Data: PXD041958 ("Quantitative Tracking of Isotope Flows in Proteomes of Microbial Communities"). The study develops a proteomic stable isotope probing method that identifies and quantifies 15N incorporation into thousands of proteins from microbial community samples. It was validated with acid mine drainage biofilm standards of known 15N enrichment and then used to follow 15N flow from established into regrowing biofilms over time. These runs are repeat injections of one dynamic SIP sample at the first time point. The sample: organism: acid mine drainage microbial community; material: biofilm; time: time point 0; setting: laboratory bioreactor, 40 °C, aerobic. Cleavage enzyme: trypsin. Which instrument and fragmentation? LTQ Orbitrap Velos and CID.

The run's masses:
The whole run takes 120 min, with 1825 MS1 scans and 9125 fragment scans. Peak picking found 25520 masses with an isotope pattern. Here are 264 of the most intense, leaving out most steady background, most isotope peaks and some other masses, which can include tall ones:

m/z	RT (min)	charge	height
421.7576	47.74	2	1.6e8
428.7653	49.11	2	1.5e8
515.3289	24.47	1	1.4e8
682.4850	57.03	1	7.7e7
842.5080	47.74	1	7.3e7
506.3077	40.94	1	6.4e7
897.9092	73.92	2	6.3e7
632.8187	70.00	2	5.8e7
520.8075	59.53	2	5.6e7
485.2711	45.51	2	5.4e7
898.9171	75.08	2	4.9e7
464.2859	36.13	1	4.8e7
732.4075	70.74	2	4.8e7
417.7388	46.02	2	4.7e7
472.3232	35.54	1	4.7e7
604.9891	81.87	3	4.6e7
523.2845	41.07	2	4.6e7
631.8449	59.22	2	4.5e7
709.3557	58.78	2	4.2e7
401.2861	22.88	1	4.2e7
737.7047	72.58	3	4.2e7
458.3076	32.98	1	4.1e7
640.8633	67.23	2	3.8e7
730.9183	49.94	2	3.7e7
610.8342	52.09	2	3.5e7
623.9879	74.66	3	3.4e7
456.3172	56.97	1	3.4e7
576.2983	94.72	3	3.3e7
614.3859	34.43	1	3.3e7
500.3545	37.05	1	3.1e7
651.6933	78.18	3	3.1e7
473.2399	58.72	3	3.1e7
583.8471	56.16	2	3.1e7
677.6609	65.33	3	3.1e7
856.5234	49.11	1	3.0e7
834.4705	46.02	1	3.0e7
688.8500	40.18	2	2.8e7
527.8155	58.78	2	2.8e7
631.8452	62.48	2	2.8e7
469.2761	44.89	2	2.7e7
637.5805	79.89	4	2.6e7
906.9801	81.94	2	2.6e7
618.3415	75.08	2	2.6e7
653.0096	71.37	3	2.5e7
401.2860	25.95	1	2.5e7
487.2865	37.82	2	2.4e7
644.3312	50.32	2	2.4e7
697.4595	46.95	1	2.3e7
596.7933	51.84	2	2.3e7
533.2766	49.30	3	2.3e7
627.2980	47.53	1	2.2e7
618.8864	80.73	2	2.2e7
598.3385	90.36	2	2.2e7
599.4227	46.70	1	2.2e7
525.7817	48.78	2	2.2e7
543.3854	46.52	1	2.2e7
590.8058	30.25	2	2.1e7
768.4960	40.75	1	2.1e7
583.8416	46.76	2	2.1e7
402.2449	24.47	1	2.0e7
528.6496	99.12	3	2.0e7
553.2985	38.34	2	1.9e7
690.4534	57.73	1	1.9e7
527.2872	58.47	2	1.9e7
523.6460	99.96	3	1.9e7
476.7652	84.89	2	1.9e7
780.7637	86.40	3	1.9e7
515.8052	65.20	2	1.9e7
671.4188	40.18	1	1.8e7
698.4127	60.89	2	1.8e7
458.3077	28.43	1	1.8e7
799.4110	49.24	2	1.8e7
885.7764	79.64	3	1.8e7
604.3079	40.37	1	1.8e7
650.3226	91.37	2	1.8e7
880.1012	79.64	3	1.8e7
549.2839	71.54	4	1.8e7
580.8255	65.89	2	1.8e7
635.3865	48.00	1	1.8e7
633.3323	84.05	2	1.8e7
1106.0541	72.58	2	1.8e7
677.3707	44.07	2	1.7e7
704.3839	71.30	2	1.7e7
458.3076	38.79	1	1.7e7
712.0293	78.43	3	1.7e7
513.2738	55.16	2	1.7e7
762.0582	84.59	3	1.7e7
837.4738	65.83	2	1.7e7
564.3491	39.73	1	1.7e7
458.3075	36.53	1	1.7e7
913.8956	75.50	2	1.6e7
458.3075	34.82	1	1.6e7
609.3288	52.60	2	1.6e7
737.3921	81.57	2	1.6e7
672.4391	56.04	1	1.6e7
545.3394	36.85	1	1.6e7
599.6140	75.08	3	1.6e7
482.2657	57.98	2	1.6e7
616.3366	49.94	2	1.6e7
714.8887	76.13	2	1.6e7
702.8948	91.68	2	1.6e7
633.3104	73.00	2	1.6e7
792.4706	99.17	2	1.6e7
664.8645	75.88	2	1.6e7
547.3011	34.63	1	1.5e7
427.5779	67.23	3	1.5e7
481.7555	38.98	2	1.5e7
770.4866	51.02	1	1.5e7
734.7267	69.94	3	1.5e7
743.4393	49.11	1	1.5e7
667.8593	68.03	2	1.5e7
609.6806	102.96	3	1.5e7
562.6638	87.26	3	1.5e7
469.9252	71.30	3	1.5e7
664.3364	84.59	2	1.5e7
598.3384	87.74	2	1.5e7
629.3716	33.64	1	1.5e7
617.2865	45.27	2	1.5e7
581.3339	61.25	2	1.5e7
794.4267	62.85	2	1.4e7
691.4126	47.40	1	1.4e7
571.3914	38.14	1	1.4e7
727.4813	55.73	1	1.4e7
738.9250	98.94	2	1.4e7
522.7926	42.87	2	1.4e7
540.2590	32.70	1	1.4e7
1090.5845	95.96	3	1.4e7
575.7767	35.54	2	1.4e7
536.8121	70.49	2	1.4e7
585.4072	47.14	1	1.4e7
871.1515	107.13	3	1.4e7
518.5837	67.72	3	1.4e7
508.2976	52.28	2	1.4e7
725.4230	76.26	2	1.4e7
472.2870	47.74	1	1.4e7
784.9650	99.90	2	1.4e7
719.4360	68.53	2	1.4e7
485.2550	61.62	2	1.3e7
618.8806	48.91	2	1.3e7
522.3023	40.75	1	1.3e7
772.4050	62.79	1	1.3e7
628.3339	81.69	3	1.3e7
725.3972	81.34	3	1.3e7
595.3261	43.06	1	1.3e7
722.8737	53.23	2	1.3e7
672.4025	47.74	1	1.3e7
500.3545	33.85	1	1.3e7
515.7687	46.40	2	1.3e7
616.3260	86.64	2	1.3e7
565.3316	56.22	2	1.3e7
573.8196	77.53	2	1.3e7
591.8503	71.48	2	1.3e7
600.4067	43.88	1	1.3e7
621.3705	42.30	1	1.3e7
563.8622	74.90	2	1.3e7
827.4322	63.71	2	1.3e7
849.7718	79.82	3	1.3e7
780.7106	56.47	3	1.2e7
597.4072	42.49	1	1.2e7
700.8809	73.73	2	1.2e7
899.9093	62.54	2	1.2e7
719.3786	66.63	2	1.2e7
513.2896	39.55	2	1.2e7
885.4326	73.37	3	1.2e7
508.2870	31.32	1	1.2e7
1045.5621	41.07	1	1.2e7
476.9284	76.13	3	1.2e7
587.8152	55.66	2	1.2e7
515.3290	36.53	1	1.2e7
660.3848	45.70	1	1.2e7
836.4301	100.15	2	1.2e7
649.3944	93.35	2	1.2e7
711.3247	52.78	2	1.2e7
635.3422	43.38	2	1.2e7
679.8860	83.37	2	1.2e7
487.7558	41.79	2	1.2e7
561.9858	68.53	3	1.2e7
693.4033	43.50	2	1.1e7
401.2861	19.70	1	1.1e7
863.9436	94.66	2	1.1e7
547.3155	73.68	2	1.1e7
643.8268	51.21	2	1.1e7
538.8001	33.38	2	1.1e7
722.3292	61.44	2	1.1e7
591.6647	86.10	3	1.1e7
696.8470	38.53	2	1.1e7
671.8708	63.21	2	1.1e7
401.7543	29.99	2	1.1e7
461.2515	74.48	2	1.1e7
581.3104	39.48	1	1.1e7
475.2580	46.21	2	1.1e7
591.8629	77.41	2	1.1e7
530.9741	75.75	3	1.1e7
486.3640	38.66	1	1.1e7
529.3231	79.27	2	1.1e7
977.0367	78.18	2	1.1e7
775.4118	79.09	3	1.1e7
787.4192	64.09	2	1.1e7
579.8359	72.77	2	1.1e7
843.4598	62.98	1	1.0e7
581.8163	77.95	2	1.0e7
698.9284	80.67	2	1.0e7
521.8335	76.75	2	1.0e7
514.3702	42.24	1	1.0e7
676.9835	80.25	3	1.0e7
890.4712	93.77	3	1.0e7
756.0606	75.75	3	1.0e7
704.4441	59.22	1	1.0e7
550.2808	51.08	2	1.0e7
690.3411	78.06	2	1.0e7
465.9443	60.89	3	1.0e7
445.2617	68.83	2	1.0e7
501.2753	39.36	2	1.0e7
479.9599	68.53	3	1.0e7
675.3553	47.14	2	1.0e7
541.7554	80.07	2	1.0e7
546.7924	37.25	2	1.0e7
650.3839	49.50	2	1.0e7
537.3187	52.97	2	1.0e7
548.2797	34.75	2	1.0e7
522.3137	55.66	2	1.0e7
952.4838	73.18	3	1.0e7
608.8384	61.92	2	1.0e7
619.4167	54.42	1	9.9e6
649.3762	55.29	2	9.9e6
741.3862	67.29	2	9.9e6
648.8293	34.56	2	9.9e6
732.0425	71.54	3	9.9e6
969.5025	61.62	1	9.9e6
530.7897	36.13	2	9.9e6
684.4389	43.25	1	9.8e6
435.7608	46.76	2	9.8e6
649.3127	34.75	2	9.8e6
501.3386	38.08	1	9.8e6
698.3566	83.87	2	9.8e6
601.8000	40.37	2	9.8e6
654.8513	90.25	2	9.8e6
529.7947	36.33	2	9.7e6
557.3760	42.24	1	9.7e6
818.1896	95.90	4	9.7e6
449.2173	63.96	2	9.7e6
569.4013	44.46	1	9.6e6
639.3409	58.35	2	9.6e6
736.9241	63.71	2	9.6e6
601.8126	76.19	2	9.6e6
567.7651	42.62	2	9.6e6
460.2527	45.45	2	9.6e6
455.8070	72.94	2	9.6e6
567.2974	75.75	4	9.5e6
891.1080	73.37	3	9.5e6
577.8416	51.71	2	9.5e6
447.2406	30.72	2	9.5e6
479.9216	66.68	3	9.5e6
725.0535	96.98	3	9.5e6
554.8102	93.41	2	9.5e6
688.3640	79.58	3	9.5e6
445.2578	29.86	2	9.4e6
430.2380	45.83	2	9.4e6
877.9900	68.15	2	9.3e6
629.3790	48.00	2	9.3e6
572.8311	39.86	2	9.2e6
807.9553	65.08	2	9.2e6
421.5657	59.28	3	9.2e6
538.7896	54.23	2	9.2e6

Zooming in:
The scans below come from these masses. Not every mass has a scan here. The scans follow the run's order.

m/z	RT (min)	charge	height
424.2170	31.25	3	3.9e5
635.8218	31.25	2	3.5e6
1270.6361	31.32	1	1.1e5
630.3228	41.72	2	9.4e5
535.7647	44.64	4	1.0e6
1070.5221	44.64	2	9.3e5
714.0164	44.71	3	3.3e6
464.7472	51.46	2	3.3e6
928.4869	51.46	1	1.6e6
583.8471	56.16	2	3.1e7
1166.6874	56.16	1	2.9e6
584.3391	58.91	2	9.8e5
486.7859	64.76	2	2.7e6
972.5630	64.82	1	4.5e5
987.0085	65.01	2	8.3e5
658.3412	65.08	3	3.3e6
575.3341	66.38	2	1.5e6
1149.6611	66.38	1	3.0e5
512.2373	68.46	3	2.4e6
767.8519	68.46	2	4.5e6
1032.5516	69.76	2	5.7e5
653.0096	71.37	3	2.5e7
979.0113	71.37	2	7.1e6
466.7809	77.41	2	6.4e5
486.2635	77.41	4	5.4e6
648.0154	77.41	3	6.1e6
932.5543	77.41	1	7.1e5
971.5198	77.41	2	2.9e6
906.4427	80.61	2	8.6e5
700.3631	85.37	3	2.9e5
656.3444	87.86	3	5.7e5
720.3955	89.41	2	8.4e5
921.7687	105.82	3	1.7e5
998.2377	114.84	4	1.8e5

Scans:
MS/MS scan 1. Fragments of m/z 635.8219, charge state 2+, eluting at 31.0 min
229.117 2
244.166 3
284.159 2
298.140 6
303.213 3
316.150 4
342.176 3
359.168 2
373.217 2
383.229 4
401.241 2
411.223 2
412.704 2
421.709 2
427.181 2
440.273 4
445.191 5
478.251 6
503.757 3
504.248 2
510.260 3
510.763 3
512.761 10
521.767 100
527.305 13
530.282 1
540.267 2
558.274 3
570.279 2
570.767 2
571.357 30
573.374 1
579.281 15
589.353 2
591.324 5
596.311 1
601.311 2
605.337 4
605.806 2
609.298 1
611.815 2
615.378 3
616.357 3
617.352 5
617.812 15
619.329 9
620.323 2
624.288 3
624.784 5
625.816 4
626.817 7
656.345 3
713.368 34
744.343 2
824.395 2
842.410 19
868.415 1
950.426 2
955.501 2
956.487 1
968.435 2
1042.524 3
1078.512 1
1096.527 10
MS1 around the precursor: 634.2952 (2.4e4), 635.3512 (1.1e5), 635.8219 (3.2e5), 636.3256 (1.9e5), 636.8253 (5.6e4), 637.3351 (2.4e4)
Sequences that fit: {"IDSLEGESHKR": "99%"}
Interpreted peaks:
521.767 → y9++
713.368 → y6+
842.410 → y7+
579.281 → y10++
527.305 → y4+
512.761 → y9-H2O++
1096.527 → b10+
626.817 → prec-H2O++
478.251 → y8++
298.140 → b3-H2O+
445.191 → internal DSLE
316.150 → b3+
440.273 → y3+
1042.524 → y9+
558.274 → b5+
656.345 → y5+
303.213 → y2+
540.267 → b5-H2O+
421.709 → y7++
411.223 → b4-H2O+
955.501 → y8+
412.704 → y7-H2O++
744.343 → b7+
968.435 → b9+
570.279 → y10-H2O++
570.767 → y10-NH3++
229.117 → b2+
824.395 → y7-H2O+
950.426 → b9-H2O+
1078.512 → b10-H2O+
530.282 → a5+

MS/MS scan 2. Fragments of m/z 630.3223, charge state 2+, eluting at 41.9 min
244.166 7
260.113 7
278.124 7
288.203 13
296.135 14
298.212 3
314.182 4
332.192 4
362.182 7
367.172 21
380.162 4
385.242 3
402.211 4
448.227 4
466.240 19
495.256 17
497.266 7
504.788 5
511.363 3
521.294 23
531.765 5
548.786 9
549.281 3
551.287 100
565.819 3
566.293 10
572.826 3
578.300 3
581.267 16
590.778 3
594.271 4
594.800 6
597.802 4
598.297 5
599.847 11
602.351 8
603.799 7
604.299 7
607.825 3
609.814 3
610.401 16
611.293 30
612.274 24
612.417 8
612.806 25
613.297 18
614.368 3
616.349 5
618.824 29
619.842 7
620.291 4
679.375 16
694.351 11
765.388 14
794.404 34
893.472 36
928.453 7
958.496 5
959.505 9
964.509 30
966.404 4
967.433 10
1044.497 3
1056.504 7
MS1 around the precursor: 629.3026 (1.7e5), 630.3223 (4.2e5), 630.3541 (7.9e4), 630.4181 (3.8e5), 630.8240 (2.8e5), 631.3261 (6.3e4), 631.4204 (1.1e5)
Sequences that fit: {"ASHAVDLAYQGK": "99%"}
Interpreted peaks:
551.287 → y10++
893.472 → y8+
794.404 → y7+
964.509 → y9+
367.172 → b4+
466.240 → b5+
495.256 → y4+
679.375 → y6+
581.267 → b6+
765.388 → b8+
296.135 → b3+
694.351 → b7+
566.293 → y5+
1056.504 → b10+
278.124 → b3-H2O+
928.453 → b9+
594.800 → y11++
314.182 → y3-H2O+
332.192 → y3+
448.227 → b5-H2O+

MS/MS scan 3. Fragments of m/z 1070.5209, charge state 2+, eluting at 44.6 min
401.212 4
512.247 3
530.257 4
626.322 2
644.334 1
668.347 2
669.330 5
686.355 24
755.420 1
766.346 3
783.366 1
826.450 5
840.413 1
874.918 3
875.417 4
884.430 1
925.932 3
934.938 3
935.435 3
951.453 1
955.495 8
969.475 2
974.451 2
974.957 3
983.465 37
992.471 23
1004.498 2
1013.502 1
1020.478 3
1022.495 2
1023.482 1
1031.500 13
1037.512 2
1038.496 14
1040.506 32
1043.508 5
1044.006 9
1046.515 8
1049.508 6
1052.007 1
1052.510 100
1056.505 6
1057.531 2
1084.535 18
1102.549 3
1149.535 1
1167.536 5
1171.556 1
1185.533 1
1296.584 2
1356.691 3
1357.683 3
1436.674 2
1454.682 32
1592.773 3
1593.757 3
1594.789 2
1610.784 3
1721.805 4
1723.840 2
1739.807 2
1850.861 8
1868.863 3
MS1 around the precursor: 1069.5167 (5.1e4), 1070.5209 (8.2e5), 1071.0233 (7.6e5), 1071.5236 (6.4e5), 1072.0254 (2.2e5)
Sequences that fit: {"GGAGLSGGLREESPADREEPR": "99%"}
Interpreted peaks:
983.465 → b20++
1454.682 → b16+
686.355 → y5+
1084.535 → b12+
1038.496 → y9-H2O+
1850.861 → b19-H2O+
955.495 → b11+
1056.505 → y9+
1167.536 → y10-H2O+
669.330 → y5-NH3+
826.450 → b10+
1721.805 → b18-H2O+
530.257 → y4+
401.212 → y3+
935.435 → b19++ M+1
1592.773 → b17-H2O+
925.932 → b19-H2O++
1610.784 → b17+
1868.863 → b19+
512.247 → y4-H2O+
934.938 → b19++
974.957 → b20-NH3++
1593.757 → b17-NH3+
668.347 → y5-H2O+
1739.807 → b18+
1296.584 → y11-H2O+
1004.498 → y19-H2O++
1436.674 → b16-H2O+
969.475 → y8+
974.451 → b20-H2O++
840.413 → y15-H2O++
1171.556 → b13+
1185.533 → y10+
1013.502 → y19++
783.366 → y6-H2O+
951.453 → y8-H2O+

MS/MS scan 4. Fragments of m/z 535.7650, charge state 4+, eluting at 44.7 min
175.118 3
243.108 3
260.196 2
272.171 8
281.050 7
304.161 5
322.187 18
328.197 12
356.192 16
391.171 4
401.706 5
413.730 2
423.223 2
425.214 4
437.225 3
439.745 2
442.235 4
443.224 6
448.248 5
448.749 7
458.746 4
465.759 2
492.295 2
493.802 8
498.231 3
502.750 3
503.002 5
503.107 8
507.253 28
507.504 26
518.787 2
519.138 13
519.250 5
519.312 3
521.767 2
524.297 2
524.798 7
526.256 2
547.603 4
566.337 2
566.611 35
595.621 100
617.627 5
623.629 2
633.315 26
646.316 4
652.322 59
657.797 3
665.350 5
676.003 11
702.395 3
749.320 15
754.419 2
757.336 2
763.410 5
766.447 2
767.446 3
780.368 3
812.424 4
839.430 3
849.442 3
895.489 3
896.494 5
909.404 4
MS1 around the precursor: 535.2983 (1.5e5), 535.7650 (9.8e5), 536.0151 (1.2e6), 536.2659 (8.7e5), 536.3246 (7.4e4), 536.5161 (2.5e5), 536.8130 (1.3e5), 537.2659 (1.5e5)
Sequences that fit: {"GGAGLSGGLREESPADREEPR": "90%"}
Interpreted peaks:
595.621 → y16+++
652.322 → y18+++
566.611 → y15+++
507.253 → y19++++
507.504 → y19++++ M+1
633.315 → y17+++
356.192 → b5+
328.197 → a5+
676.003 → y19+++
272.171 → y2+
443.224 → b6+
547.603 → y14+++
425.214 → b6-H2O+
175.118 → y1+
657.797 → y11++
243.108 → b4+
623.629 → b19+++
413.730 → b10++

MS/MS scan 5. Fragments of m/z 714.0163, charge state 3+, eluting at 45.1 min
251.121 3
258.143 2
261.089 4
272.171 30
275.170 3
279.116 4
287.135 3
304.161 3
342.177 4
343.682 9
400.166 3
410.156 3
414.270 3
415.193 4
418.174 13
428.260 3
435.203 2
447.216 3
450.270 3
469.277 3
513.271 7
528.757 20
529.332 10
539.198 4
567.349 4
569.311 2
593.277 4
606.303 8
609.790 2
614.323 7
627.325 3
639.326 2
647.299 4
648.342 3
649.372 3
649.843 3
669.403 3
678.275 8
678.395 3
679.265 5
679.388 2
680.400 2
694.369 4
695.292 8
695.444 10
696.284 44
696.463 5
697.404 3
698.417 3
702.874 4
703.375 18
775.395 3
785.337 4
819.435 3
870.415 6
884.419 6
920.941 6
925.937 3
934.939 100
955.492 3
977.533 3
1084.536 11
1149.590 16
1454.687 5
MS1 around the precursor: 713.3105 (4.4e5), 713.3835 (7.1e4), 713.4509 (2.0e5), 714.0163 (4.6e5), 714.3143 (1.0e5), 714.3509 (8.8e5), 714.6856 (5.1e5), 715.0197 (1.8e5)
The same neutral mass as scan 3, at another charge. Shared peaks include that scan's b11+, b12+, b16+ and b19++.
Sequences that fit: {"GGAGLSGGLREESPADREEPR": "90%"}
Interpreted peaks:
934.939 → b19++
272.171 → y2+
528.757 → y9++
1084.536 → b12+
343.682 → y5++
884.419 → y16-NH3++
870.415 → b18++
1454.687 → b16+
593.277 → y10++
415.193 → internal REE
925.937 → b19-H2O++
955.492 → b11+
258.143 → internal GLS

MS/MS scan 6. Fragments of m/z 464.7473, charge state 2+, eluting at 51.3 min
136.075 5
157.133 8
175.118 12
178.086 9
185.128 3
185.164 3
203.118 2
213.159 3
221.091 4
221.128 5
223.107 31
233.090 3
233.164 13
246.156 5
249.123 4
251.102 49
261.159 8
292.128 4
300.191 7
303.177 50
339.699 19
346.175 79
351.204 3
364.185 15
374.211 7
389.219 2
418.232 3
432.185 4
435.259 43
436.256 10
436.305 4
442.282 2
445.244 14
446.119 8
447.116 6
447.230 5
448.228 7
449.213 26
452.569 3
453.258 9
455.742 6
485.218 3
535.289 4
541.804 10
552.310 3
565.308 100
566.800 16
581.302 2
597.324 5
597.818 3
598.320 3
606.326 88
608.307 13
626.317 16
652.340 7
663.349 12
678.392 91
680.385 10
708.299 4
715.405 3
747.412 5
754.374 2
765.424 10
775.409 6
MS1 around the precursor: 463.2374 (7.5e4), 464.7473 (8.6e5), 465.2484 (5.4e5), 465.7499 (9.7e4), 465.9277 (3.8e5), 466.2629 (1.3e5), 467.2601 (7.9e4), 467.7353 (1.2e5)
Sequences that fit: {"YSIVYGAR": "99%"}
Interpreted peaks:
565.308 → y5+
678.392 → y6+
346.175 → b3-H2O+
303.177 → y3+
251.102 → b2+
223.107 → a2+
449.213 → y4-NH3+
339.699 → y6++
626.317 → b5+
364.185 → b3+
445.244 → b4-H2O+
608.307 → b5-H2O+
175.118 → y1+
765.424 → y7+
448.228 → y4-H2O+
300.191 → internal SIV
374.211 → y7-H2O++
455.742 → prec-H2O++
136.075 → Y immonium
246.156 → y2+
747.412 → y7-H2O+
292.128 → internal YGA
221.091 → internal YG
598.320 → a5+
213.159 → internal IV
185.164 → internal IV-CO
233.090 → b2-H2O+
754.374 → b7+

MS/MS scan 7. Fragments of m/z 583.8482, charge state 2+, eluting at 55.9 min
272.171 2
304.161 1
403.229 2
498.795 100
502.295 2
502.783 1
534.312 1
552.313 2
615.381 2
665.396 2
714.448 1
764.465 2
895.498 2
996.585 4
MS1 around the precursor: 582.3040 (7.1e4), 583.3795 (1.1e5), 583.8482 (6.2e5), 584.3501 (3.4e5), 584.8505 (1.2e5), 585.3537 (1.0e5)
Sequences that fit: {"VAPGQVLVVER": "99%"}
Interpreted peaks:
498.795 → y9++
996.585 → y9+
403.229 → y3+
615.381 → y5+
502.295 → y4+
665.396 → b7+
552.313 → b6+
764.465 → b8+
534.312 → y10++
714.448 → y6+
304.161 → y2+

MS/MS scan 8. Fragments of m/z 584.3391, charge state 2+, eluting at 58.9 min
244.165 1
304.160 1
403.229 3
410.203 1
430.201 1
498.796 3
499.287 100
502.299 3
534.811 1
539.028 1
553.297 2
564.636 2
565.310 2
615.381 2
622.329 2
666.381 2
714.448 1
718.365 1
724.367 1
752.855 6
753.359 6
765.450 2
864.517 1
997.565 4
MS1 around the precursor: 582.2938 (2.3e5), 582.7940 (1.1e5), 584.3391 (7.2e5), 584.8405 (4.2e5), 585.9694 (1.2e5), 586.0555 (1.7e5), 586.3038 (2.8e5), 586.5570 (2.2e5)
Relative to scan 7, this peptide measures about 0.98 Da heavier. The peaks in common include that scan's y2+, y3+, y4+, y5+ and y6+. Moved by the same mass, divided by the ion's charge: scan 7's b6+ to 553.297, b7+ to 666.381, b8+ to 765.450, y9+ to 997.565, y9++ to 499.287.
Sequences that fit: {"VAPGQ(deam)VLVVER": "95%"}
Interpreted peaks:
499.287 → y9++
997.565 → y9+
403.229 → y3+
502.299 → y4+
666.381 → b7+
615.381 → y5+
765.450 → b8+
553.297 → b6+
714.448 → y6+
304.160 → y2+
864.517 → b9+

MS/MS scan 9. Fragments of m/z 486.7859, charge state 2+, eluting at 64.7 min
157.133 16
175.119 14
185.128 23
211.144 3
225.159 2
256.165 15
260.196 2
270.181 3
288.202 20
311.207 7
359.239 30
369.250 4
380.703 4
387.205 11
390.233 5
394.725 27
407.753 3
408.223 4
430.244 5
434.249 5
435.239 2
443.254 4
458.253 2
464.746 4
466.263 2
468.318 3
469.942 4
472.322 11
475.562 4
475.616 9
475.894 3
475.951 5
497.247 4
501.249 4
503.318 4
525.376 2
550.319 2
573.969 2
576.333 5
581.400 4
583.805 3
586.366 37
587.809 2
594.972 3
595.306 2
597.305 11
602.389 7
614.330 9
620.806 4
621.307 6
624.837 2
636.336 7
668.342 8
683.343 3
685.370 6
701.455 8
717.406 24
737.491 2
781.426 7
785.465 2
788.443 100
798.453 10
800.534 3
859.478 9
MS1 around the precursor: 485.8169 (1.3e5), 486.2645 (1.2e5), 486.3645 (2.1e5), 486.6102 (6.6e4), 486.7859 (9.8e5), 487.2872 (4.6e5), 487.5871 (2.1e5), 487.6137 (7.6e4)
Sequences that fit: {"LAAMNLAIR": "90%", "LAAMNLALR": "10%"}
Interpreted peaks (first sequence):
788.443 → y7+
586.366 → y5+
359.239 → y3+
394.725 → y7++
717.406 → y6+
185.128 → b2+
288.202 → y2+
157.133 → a2+
256.165 → b3+
175.119 → y1+
472.322 → y4+
387.205 → b4+
597.305 → b6-NH3+
798.453 → b8+
614.330 → b6+
859.478 → y8+
668.342 → b7-NH3+
781.426 → b8-NH3+
685.370 → b7+
430.244 → y8++
501.249 → b5+

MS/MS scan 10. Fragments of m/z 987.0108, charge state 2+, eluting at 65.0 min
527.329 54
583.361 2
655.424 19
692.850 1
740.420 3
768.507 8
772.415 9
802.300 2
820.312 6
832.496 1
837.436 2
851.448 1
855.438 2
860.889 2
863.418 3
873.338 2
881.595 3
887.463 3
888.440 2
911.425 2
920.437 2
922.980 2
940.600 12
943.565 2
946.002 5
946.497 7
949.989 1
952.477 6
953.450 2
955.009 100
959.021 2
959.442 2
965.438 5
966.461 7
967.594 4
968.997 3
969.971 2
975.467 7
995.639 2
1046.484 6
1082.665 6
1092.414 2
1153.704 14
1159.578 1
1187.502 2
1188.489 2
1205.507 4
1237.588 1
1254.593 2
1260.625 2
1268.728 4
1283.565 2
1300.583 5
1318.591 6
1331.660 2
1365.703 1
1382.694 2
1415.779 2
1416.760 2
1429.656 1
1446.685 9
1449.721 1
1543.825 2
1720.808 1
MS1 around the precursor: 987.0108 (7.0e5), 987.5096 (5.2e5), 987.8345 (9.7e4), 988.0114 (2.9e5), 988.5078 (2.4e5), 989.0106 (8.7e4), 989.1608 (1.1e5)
Sequences that fit: {"AGATEGAM(ox)DASNLLKPALAR": "99%"}
Interpreted peaks:
955.009 → prec-CH4SO++
527.329 → y5+
655.424 → y6+
1153.704 → y11+
1446.685 → b15+
772.415 → y15++
768.507 → y7+
1318.591 → b14+
1082.665 → y10+
820.312 → b9+
1300.583 → b14-H2O+
1205.507 → b13+
1268.728 → y12+
881.595 → y8+
740.420 → y15-CH4SO++
887.463 → y17++
1543.825 → y15+
1187.502 → b13-H2O+
1254.593 → b14-CH4SO+
995.639 → y9+
802.300 → b9-H2O+
922.980 → y18++
1382.694 → b15-CH4SO+
1092.414 → b12+
873.338 → b10-H2O+
1188.489 → b13-NH3+
1429.656 → b15-NH3+

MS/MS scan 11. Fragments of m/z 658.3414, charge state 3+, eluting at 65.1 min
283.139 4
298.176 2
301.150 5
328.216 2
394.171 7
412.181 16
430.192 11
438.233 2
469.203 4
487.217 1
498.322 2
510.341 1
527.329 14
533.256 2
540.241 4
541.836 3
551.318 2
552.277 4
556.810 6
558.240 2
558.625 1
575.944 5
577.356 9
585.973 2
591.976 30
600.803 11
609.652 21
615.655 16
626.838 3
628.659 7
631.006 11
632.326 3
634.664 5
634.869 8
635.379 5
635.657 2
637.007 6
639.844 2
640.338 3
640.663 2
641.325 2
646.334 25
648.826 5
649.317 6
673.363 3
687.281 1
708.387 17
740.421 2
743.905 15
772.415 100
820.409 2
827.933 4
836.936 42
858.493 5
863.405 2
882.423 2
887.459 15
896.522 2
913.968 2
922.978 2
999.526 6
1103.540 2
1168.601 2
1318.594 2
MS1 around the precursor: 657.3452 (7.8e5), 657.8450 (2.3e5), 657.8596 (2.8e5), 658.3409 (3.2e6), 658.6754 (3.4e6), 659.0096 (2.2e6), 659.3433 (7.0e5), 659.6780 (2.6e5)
The same neutral mass as scan 10, at another charge and at about the same time. Recurring here: that scan's b14+, y5+, y15++, y17++ and y18++.
Sequences that fit: {"AGATEGAM(ox)DASNLLKPALAR": "99%"}
Interpreted peaks:
772.415 → y15++
836.936 → y16++
591.976 → y17+++
708.387 → y13++
615.655 → y18+++
412.181 → b5-H2O+
887.459 → y17++
743.905 → y14++
527.329 → y5+
430.192 → b5+
577.356 → y11++
634.869 → y12++
637.007 → prec-CH4SO+++
301.150 → b4+
634.664 → y19+++
283.139 → b4-H2O+
540.241 → b7-H2O+
827.933 → y16-H2O++
469.203 → b6-H2O+
541.836 → y10++
498.322 → y9++
740.421 → y15-CH4SO++
328.216 → y6++
1318.594 → b14+
922.978 → y18++
913.968 → y18-H2O++
487.217 → b6+
687.281 → b8-H2O+

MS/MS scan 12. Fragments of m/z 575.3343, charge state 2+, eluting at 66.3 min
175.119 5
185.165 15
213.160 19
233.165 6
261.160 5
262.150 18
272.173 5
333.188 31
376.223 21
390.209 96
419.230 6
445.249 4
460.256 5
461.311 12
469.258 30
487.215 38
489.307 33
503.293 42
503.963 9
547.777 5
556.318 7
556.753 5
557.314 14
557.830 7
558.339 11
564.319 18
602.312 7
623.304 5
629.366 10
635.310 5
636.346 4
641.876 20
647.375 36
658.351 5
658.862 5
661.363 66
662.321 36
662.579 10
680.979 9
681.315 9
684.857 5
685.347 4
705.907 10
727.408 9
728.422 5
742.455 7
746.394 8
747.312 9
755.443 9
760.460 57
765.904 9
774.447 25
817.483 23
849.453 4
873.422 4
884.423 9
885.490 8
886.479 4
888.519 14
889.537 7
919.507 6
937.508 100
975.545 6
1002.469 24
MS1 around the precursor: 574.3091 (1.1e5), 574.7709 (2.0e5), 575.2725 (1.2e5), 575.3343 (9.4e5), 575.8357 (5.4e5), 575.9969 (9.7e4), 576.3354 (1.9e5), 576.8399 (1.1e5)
Sequences that fit: {"IVYLSAIGASR": "99%"}
Interpreted peaks:
937.508 → y9+
390.209 → y4+
661.363 → y7+
760.460 → b7+
503.293 → y5+
647.375 → b6+
489.307 → b4+
333.188 → y3+
469.258 → y9++
774.447 → y8+
817.483 → b8+
376.223 → b3+
213.160 → b2+
262.150 → y2+
185.165 → a2+
888.519 → b9+
461.311 → a4+
629.366 → b6-H2O+
556.318 → y6-H2O+
742.455 → b7-H2O+
975.545 → b10+
919.507 → y9-H2O+
175.119 → y1+
460.256 → y9-H2O++

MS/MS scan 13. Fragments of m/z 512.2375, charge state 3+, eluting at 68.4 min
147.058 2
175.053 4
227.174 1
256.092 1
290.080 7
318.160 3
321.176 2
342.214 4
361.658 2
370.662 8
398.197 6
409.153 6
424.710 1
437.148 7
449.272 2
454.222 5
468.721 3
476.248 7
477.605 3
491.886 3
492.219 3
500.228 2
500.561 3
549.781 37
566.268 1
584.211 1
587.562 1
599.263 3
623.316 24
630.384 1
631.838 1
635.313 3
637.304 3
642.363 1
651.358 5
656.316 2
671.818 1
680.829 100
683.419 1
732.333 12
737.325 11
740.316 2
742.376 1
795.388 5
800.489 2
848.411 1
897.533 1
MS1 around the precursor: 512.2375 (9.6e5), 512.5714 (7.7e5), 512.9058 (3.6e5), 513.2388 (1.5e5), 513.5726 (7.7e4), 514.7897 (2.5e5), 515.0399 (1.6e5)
Sequences that fit: {"ACDFFRPVYDSSK": "99%"}
Interpreted peaks:
680.829 → y11++
549.781 → y9++
623.316 → y10++
732.333 → y12++
370.662 → b6++
437.148 → b4+
290.080 → b3+
476.248 → y8++
398.197 → y7++
409.153 → a4+
454.222 → y11+++
795.388 → y7+
175.053 → b2+
468.721 → b8++
599.263 → y5+
147.058 → a2+
740.316 → b6+
321.176 → y3+
361.658 → b6-H2O++
584.211 → b5+
671.818 → y11-H2O++
566.268 → internal DFFR

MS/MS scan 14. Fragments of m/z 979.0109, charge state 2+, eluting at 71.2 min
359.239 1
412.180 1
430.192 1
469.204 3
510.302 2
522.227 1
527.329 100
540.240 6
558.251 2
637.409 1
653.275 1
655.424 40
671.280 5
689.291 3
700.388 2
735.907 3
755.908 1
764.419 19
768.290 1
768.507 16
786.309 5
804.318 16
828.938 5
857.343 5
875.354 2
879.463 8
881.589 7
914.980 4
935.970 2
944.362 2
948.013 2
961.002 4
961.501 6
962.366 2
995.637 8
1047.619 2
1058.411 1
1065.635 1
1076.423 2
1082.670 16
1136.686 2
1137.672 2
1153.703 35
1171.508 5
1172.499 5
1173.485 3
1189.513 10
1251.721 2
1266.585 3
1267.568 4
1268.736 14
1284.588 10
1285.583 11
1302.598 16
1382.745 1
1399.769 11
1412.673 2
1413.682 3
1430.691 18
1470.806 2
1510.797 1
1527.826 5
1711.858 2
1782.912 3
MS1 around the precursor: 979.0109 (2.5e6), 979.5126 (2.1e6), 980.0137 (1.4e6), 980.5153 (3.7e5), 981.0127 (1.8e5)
Compared with scan 11, the neutral mass is about 16.00 Da lighter. The peaks in common include scan 11's b5+ and y5+. Moved by the same mass, divided by the ion's charge: scan 11's b14+ to 1302.598, y13++ to 700.388, y14++ to 735.907, y15++ to 764.419, y16++ to 828.938.
Sequences that fit: {"AGATEGAMDASNLLKPALAR": "99%"}
Interpreted peaks:
527.329 → y5+
655.424 → y6+
1153.703 → y11+
764.419 → y15++
1430.691 → b15+
804.318 → b9+
1302.598 → b14+
1082.670 → y10+
768.507 → y7+
1268.736 → y12+
1399.769 → y13+
1285.583 → b14-H2O+ M+1
1284.588 → b14-H2O+
1189.513 → b13+
879.463 → y17++
995.637 → y9+
881.589 → y8+
540.240 → b7-H2O+
1527.826 → y15+
671.280 → b8-H2O+
857.343 → b10-H2O+
1171.508 → b13-H2O+
786.309 → b9-H2O+
828.938 → y16++
914.980 → y18++
1413.682 → b15-H2O+ M+1
735.907 → y14++
469.204 → b6-H2O+
1782.912 → b19+
689.291 → b8+
875.354 → b10+
510.302 → y5-NH3+
1412.673 → b15-H2O+
1076.423 → b12+
700.388 → y13++
558.251 → b7+
1470.806 → y14+
1711.858 → b18+
1136.686 → y11-NH3+
359.239 → y3+
1382.745 → y13-NH3+
412.180 → b5-H2O+
1058.411 → b12-H2O+
1065.635 → y10-NH3+
1510.797 → y15-NH3+
755.908 → y15-NH3++
430.192 → b5+

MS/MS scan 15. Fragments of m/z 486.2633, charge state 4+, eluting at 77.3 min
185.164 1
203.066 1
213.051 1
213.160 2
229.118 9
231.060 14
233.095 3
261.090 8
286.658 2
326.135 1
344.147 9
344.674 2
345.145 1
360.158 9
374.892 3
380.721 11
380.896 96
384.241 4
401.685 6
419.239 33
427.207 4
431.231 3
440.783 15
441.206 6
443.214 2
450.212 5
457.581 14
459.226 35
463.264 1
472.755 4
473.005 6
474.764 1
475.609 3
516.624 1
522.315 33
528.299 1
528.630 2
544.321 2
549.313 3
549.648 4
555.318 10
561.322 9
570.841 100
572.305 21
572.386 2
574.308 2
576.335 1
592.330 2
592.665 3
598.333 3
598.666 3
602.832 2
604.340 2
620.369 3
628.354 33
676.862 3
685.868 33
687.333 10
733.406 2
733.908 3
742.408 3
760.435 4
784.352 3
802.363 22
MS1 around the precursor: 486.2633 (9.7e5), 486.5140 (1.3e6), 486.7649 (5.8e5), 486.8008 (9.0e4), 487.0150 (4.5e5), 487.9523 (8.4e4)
Sequences that fit: {"MEVVLDN(deam)PYILIHEKK": "99%"}
Interpreted peaks:
570.841 → y9++
380.896 → y9+++
459.226 → b4+
628.354 → y10++
419.239 → y10+++
522.315 → y8++
685.868 → y11++
802.363 → b7+
572.305 → b5+
440.783 → y7++
457.581 → y11+++
231.060 → internal DN(deam)
687.333 → b6+
229.118 → internal EV
344.147 → internal LDN(deam)
360.158 → b3+
561.322 → y14+++
261.090 → b2+
384.241 → y6++
742.408 → y12++
431.231 → a4+
784.352 → b7-H2O+
733.908 → y12-H2O++ M+1
676.862 → y11-H2O++
233.095 → a2+
443.214 → internal VLDN(deam)
733.406 → y12-H2O++
604.340 → y15+++
528.630 → y13+++ M+1
213.160 → internal VL
528.299 → y13+++
203.066 → internal DN(deam)-CO
185.164 → internal VL-CO

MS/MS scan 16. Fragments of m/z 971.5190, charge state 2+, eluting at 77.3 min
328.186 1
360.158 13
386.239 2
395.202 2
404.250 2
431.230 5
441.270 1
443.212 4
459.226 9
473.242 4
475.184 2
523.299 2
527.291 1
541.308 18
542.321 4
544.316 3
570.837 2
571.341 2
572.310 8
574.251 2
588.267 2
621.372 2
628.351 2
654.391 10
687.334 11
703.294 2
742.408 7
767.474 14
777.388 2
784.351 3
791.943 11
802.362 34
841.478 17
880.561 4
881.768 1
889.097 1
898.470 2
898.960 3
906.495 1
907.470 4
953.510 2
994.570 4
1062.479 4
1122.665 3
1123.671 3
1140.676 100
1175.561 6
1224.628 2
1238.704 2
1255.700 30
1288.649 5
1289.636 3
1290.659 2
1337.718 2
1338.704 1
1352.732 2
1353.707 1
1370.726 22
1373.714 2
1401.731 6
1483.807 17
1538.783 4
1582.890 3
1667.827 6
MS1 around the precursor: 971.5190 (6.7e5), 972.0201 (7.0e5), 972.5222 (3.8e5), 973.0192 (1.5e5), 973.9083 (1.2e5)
Same neutral mass as scan 15, in a different charge state and at about the same time. Shared peaks include that scan's b3+, b4+, b5+, b6+, b7+, y9++, y10++ and y12++.
Sequences that fit: {"MEVVLDN(deam)PYILIHEKK": "99%"}
Interpreted peaks:
1140.676 → y9+
802.362 → b7+
1255.700 → y10+
1370.726 → y11+
541.308 → y4+
1483.807 → y12+
841.478 → y14++
767.474 → y6+
360.158 → b3+
791.943 → y13++
687.334 → b6+
654.391 → y5+
459.226 → b4+
572.310 → b5+
742.408 → y12++
1667.827 → b14+
1175.561 → b10+
1401.731 → b12+
1288.649 → b11+
431.230 → a4+
1538.783 → b13+
1062.479 → b9+
880.561 → y7+
443.212 → internal VLDN(deam)
544.316 → a5+
1123.671 → y9-H2O+ M+1
1582.890 → y13+
1122.665 → y9-H2O+
784.351 → b7-H2O+
523.299 → y4-H2O+
395.202 → internal HEK
386.239 → y3-H2O+
898.470 → b15++
404.250 → y3+
571.341 → y9++ M+1
628.351 → y10++
570.837 → y9++
441.270 → internal EVVL
328.186 → internal EVV
1353.707 → y11-NH3+

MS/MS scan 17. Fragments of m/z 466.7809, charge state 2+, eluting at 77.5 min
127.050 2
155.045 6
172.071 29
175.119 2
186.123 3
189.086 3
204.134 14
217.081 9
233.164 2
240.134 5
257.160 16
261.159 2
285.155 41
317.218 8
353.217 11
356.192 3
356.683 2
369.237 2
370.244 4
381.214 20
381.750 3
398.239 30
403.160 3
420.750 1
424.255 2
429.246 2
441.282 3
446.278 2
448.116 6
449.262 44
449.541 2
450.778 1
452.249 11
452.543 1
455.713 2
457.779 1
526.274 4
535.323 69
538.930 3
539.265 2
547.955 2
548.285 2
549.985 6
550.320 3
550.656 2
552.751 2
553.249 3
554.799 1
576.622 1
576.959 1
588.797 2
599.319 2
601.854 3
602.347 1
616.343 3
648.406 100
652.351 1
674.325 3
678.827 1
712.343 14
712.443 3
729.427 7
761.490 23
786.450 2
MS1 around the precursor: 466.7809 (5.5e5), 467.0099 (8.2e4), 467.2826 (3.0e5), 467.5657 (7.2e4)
Sequences that fit: {"GNIIAFLGK": "99%"}
Interpreted peaks:
648.406 → y6+
535.323 → y5+
285.155 → b3+
398.239 → b4+
172.071 → b2+
761.490 → y7+
381.214 → b4-NH3+
257.160 → a3+
204.134 → y2+
452.249 → b5-NH3+
317.218 → y3+
729.427 → b7+
155.045 → b2-NH3+
370.244 → a4+
616.343 → b6+
186.123 → y2-H2O+
233.164 → internal FL-CO
261.159 → internal FL
599.319 → b6-NH3+
446.278 → y4-H2O+
786.450 → b8+
457.779 → prec-H2O++

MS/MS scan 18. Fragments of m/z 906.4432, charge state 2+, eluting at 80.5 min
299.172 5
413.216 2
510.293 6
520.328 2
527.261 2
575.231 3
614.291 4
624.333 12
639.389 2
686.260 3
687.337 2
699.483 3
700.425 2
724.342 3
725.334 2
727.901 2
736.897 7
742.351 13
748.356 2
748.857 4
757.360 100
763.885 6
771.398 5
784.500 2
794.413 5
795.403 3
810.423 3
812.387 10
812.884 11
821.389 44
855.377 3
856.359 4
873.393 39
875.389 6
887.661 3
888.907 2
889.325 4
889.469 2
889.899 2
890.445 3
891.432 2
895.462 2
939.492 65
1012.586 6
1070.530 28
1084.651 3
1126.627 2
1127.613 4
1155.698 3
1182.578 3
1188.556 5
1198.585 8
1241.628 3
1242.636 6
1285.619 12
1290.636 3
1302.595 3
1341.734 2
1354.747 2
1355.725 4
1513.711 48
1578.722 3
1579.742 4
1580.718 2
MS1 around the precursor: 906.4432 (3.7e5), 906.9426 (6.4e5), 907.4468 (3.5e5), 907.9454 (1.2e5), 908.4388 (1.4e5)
Sequences that fit: {"AVQPMSQMPAFNYLSK": "99%"}
Interpreted peaks:
757.360 → y13++
939.492 → y8+
1513.711 → y13+
821.389 → y14++
873.393 → b8+
1070.530 → y9+
742.351 → b7+
1285.619 → y11+
624.333 → y5+
812.884 → y14-NH3++
812.387 → y14-H2O++
1198.585 → y10+
510.293 → y4+
1188.556 → b11+
299.172 → b3+
771.398 → y6+
856.359 → b8-NH3+
748.857 → y13-NH3++
614.291 → b6+
1302.595 → b12+
575.231 → internal PMSQM
855.377 → b8-H2O+
1578.722 → b14+
724.342 → b7-H2O+
725.334 → b7-NH3+
748.356 → y13-H2O++
527.261 → b5+

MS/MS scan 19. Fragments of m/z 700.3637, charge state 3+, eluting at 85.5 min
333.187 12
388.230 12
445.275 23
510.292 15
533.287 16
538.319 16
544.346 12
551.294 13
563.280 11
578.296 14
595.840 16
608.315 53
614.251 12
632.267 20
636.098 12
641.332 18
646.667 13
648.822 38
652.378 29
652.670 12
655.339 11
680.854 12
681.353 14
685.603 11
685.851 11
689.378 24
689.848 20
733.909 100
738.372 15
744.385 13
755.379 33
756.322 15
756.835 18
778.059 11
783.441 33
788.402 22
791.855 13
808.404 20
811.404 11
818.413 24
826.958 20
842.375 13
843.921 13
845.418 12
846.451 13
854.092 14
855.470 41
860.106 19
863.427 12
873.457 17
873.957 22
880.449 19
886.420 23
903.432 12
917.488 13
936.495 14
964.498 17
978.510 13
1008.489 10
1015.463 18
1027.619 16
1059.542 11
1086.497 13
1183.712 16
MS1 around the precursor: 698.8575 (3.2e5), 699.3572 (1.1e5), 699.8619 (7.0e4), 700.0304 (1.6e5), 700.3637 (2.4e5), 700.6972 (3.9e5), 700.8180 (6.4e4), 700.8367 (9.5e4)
Sequences that fit: {"AADMGSVYLDPAIAHLALNR at M+1": "90%"}
Interpreted peaks:
733.909 → y13++
855.470 → y16++
783.441 → y14++
652.378 → y12++
632.267 → b7+
826.958 → y15++
538.319 → y10++
595.840 → y11++
846.451 → y16-H2O++
978.510 → y18++
614.251 → b7-H2O+
652.670 → y18+++

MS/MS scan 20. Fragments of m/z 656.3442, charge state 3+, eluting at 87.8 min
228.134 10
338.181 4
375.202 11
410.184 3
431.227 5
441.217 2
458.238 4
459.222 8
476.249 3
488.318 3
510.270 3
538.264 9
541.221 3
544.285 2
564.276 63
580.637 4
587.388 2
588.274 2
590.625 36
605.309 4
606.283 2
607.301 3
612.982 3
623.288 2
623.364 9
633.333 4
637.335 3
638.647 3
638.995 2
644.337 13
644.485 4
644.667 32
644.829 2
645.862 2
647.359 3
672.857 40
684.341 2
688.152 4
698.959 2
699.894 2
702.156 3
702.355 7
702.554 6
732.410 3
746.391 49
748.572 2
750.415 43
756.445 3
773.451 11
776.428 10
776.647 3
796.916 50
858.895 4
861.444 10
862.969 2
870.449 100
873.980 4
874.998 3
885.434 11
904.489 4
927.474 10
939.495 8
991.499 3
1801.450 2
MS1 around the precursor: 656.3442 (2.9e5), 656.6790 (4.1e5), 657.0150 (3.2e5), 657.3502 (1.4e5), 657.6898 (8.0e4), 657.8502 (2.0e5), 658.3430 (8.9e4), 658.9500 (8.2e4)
Sequences that fit: {"LNFTFGSVEQLEEGIKR": "90%"}
Interpreted peaks:
870.449 → y15++
796.916 → y14++
746.391 → y13++
672.857 → y12++
375.202 → b3+
228.134 → b2+
861.444 → y15-H2O++
927.474 → y16++
459.222 → b4-NH3+
580.637 → y15+++
605.309 → b5-H2O+
458.238 → b4-H2O+
476.249 → b4+

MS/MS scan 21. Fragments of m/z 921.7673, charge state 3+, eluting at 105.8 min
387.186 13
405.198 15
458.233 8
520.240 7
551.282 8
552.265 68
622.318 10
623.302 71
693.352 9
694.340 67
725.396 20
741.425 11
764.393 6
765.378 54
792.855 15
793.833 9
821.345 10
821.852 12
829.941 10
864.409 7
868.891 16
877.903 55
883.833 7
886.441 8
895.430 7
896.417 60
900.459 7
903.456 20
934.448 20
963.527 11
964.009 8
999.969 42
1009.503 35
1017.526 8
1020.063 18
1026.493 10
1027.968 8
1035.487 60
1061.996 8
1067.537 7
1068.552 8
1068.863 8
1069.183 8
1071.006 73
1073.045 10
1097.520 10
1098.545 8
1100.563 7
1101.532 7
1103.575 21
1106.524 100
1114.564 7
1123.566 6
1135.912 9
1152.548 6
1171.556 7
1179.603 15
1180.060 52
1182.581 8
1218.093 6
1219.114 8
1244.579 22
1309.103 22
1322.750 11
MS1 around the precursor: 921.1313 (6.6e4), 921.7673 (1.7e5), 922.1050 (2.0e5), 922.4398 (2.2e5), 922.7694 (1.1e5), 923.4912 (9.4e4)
Sequences that fit: {"SEIGYTGQ(deam)RPMEYAGLIMAAAFQ(deam)EK": "70%", "another sequence or form": "30%"}
Interpreted peaks:
1106.524 → b21++
1071.006 → b20++
623.302 → y5+
552.265 → y4+
694.340 → y6+
896.417 → y8+
1035.487 → b19++
877.903 → b16++
765.378 → y7+
1180.060 → b22++
999.969 → b18++
1009.503 → y9+
1244.579 → b23++
1309.103 → b24++
934.448 → b17++
1179.603 → y11+
792.855 → b14++
405.198 → y3+
387.186 → b4+
1097.520 → b21-H2O++
1061.996 → b20-H2O++
1171.556 → b22-NH3++

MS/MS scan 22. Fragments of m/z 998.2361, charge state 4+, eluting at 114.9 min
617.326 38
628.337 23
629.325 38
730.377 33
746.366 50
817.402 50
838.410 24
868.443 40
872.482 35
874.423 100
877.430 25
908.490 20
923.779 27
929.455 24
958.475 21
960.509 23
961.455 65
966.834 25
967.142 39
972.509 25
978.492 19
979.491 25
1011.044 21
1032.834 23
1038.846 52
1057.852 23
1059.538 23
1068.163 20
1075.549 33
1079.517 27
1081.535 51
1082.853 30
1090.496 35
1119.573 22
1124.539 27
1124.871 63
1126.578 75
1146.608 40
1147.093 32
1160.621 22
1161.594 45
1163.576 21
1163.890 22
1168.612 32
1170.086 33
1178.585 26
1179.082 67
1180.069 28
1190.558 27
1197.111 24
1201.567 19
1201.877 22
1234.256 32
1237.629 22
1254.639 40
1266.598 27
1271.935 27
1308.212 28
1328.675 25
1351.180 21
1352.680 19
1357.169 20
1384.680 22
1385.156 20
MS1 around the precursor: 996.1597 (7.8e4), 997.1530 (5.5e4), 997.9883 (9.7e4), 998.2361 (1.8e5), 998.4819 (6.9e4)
Sequences that fit: not identified

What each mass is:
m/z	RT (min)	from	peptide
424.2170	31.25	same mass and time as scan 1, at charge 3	IDSLEGESHKR
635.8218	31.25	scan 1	IDSLEGESHKR
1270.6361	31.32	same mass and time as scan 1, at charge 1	IDSLEGESHKR
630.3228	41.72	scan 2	ASHAVDLAYQGK
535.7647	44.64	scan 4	GGAGLSGGLREESPADREEPR
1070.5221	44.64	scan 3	GGAGLSGGLREESPADREEPR
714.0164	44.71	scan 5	GGAGLSGGLREESPADREEPR
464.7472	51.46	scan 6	YSIVYGAR
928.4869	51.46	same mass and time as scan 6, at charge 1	YSIVYGAR
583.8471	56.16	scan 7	VAPGQVLVVER
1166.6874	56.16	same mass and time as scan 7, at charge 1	VAPGQVLVVER
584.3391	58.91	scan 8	VAPGQ(deam)VLVVER
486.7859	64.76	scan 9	LAAMNLAIR
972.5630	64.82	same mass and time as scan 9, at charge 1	LAAMNLAIR
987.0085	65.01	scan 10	AGATEGAM(ox)DASNLLKPALAR
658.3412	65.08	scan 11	AGATEGAM(ox)DASNLLKPALAR
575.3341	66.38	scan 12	IVYLSAIGASR
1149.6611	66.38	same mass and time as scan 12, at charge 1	IVYLSAIGASR
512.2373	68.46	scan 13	ACDFFRPVYDSSK
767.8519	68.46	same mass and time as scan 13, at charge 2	ACDFFRPVYDSSK
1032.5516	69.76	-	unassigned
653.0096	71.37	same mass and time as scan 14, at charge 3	AGATEGAMDASNLLKPALAR
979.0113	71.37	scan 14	AGATEGAMDASNLLKPALAR
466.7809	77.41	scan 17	GNIIAFLGK
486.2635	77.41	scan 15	MEVVLDN(deam)PYILIHEKK
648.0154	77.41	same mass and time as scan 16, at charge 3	MEVVLDN(deam)PYILIHEKK
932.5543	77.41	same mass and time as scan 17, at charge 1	GNIIAFLGK
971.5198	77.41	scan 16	MEVVLDN(deam)PYILIHEKK
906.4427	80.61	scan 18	AVQPMSQMPAFNYLSK
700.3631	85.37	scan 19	AADMGSVYLDPAIAHLALNR at M+1
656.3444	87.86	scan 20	LNFTFGSVEQLEEGIKR
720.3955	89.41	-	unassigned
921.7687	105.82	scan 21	SEIGYTGQ(deam)RPMEYAGLIMAAAFQ(deam)EK (uncertain)
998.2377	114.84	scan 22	unassigned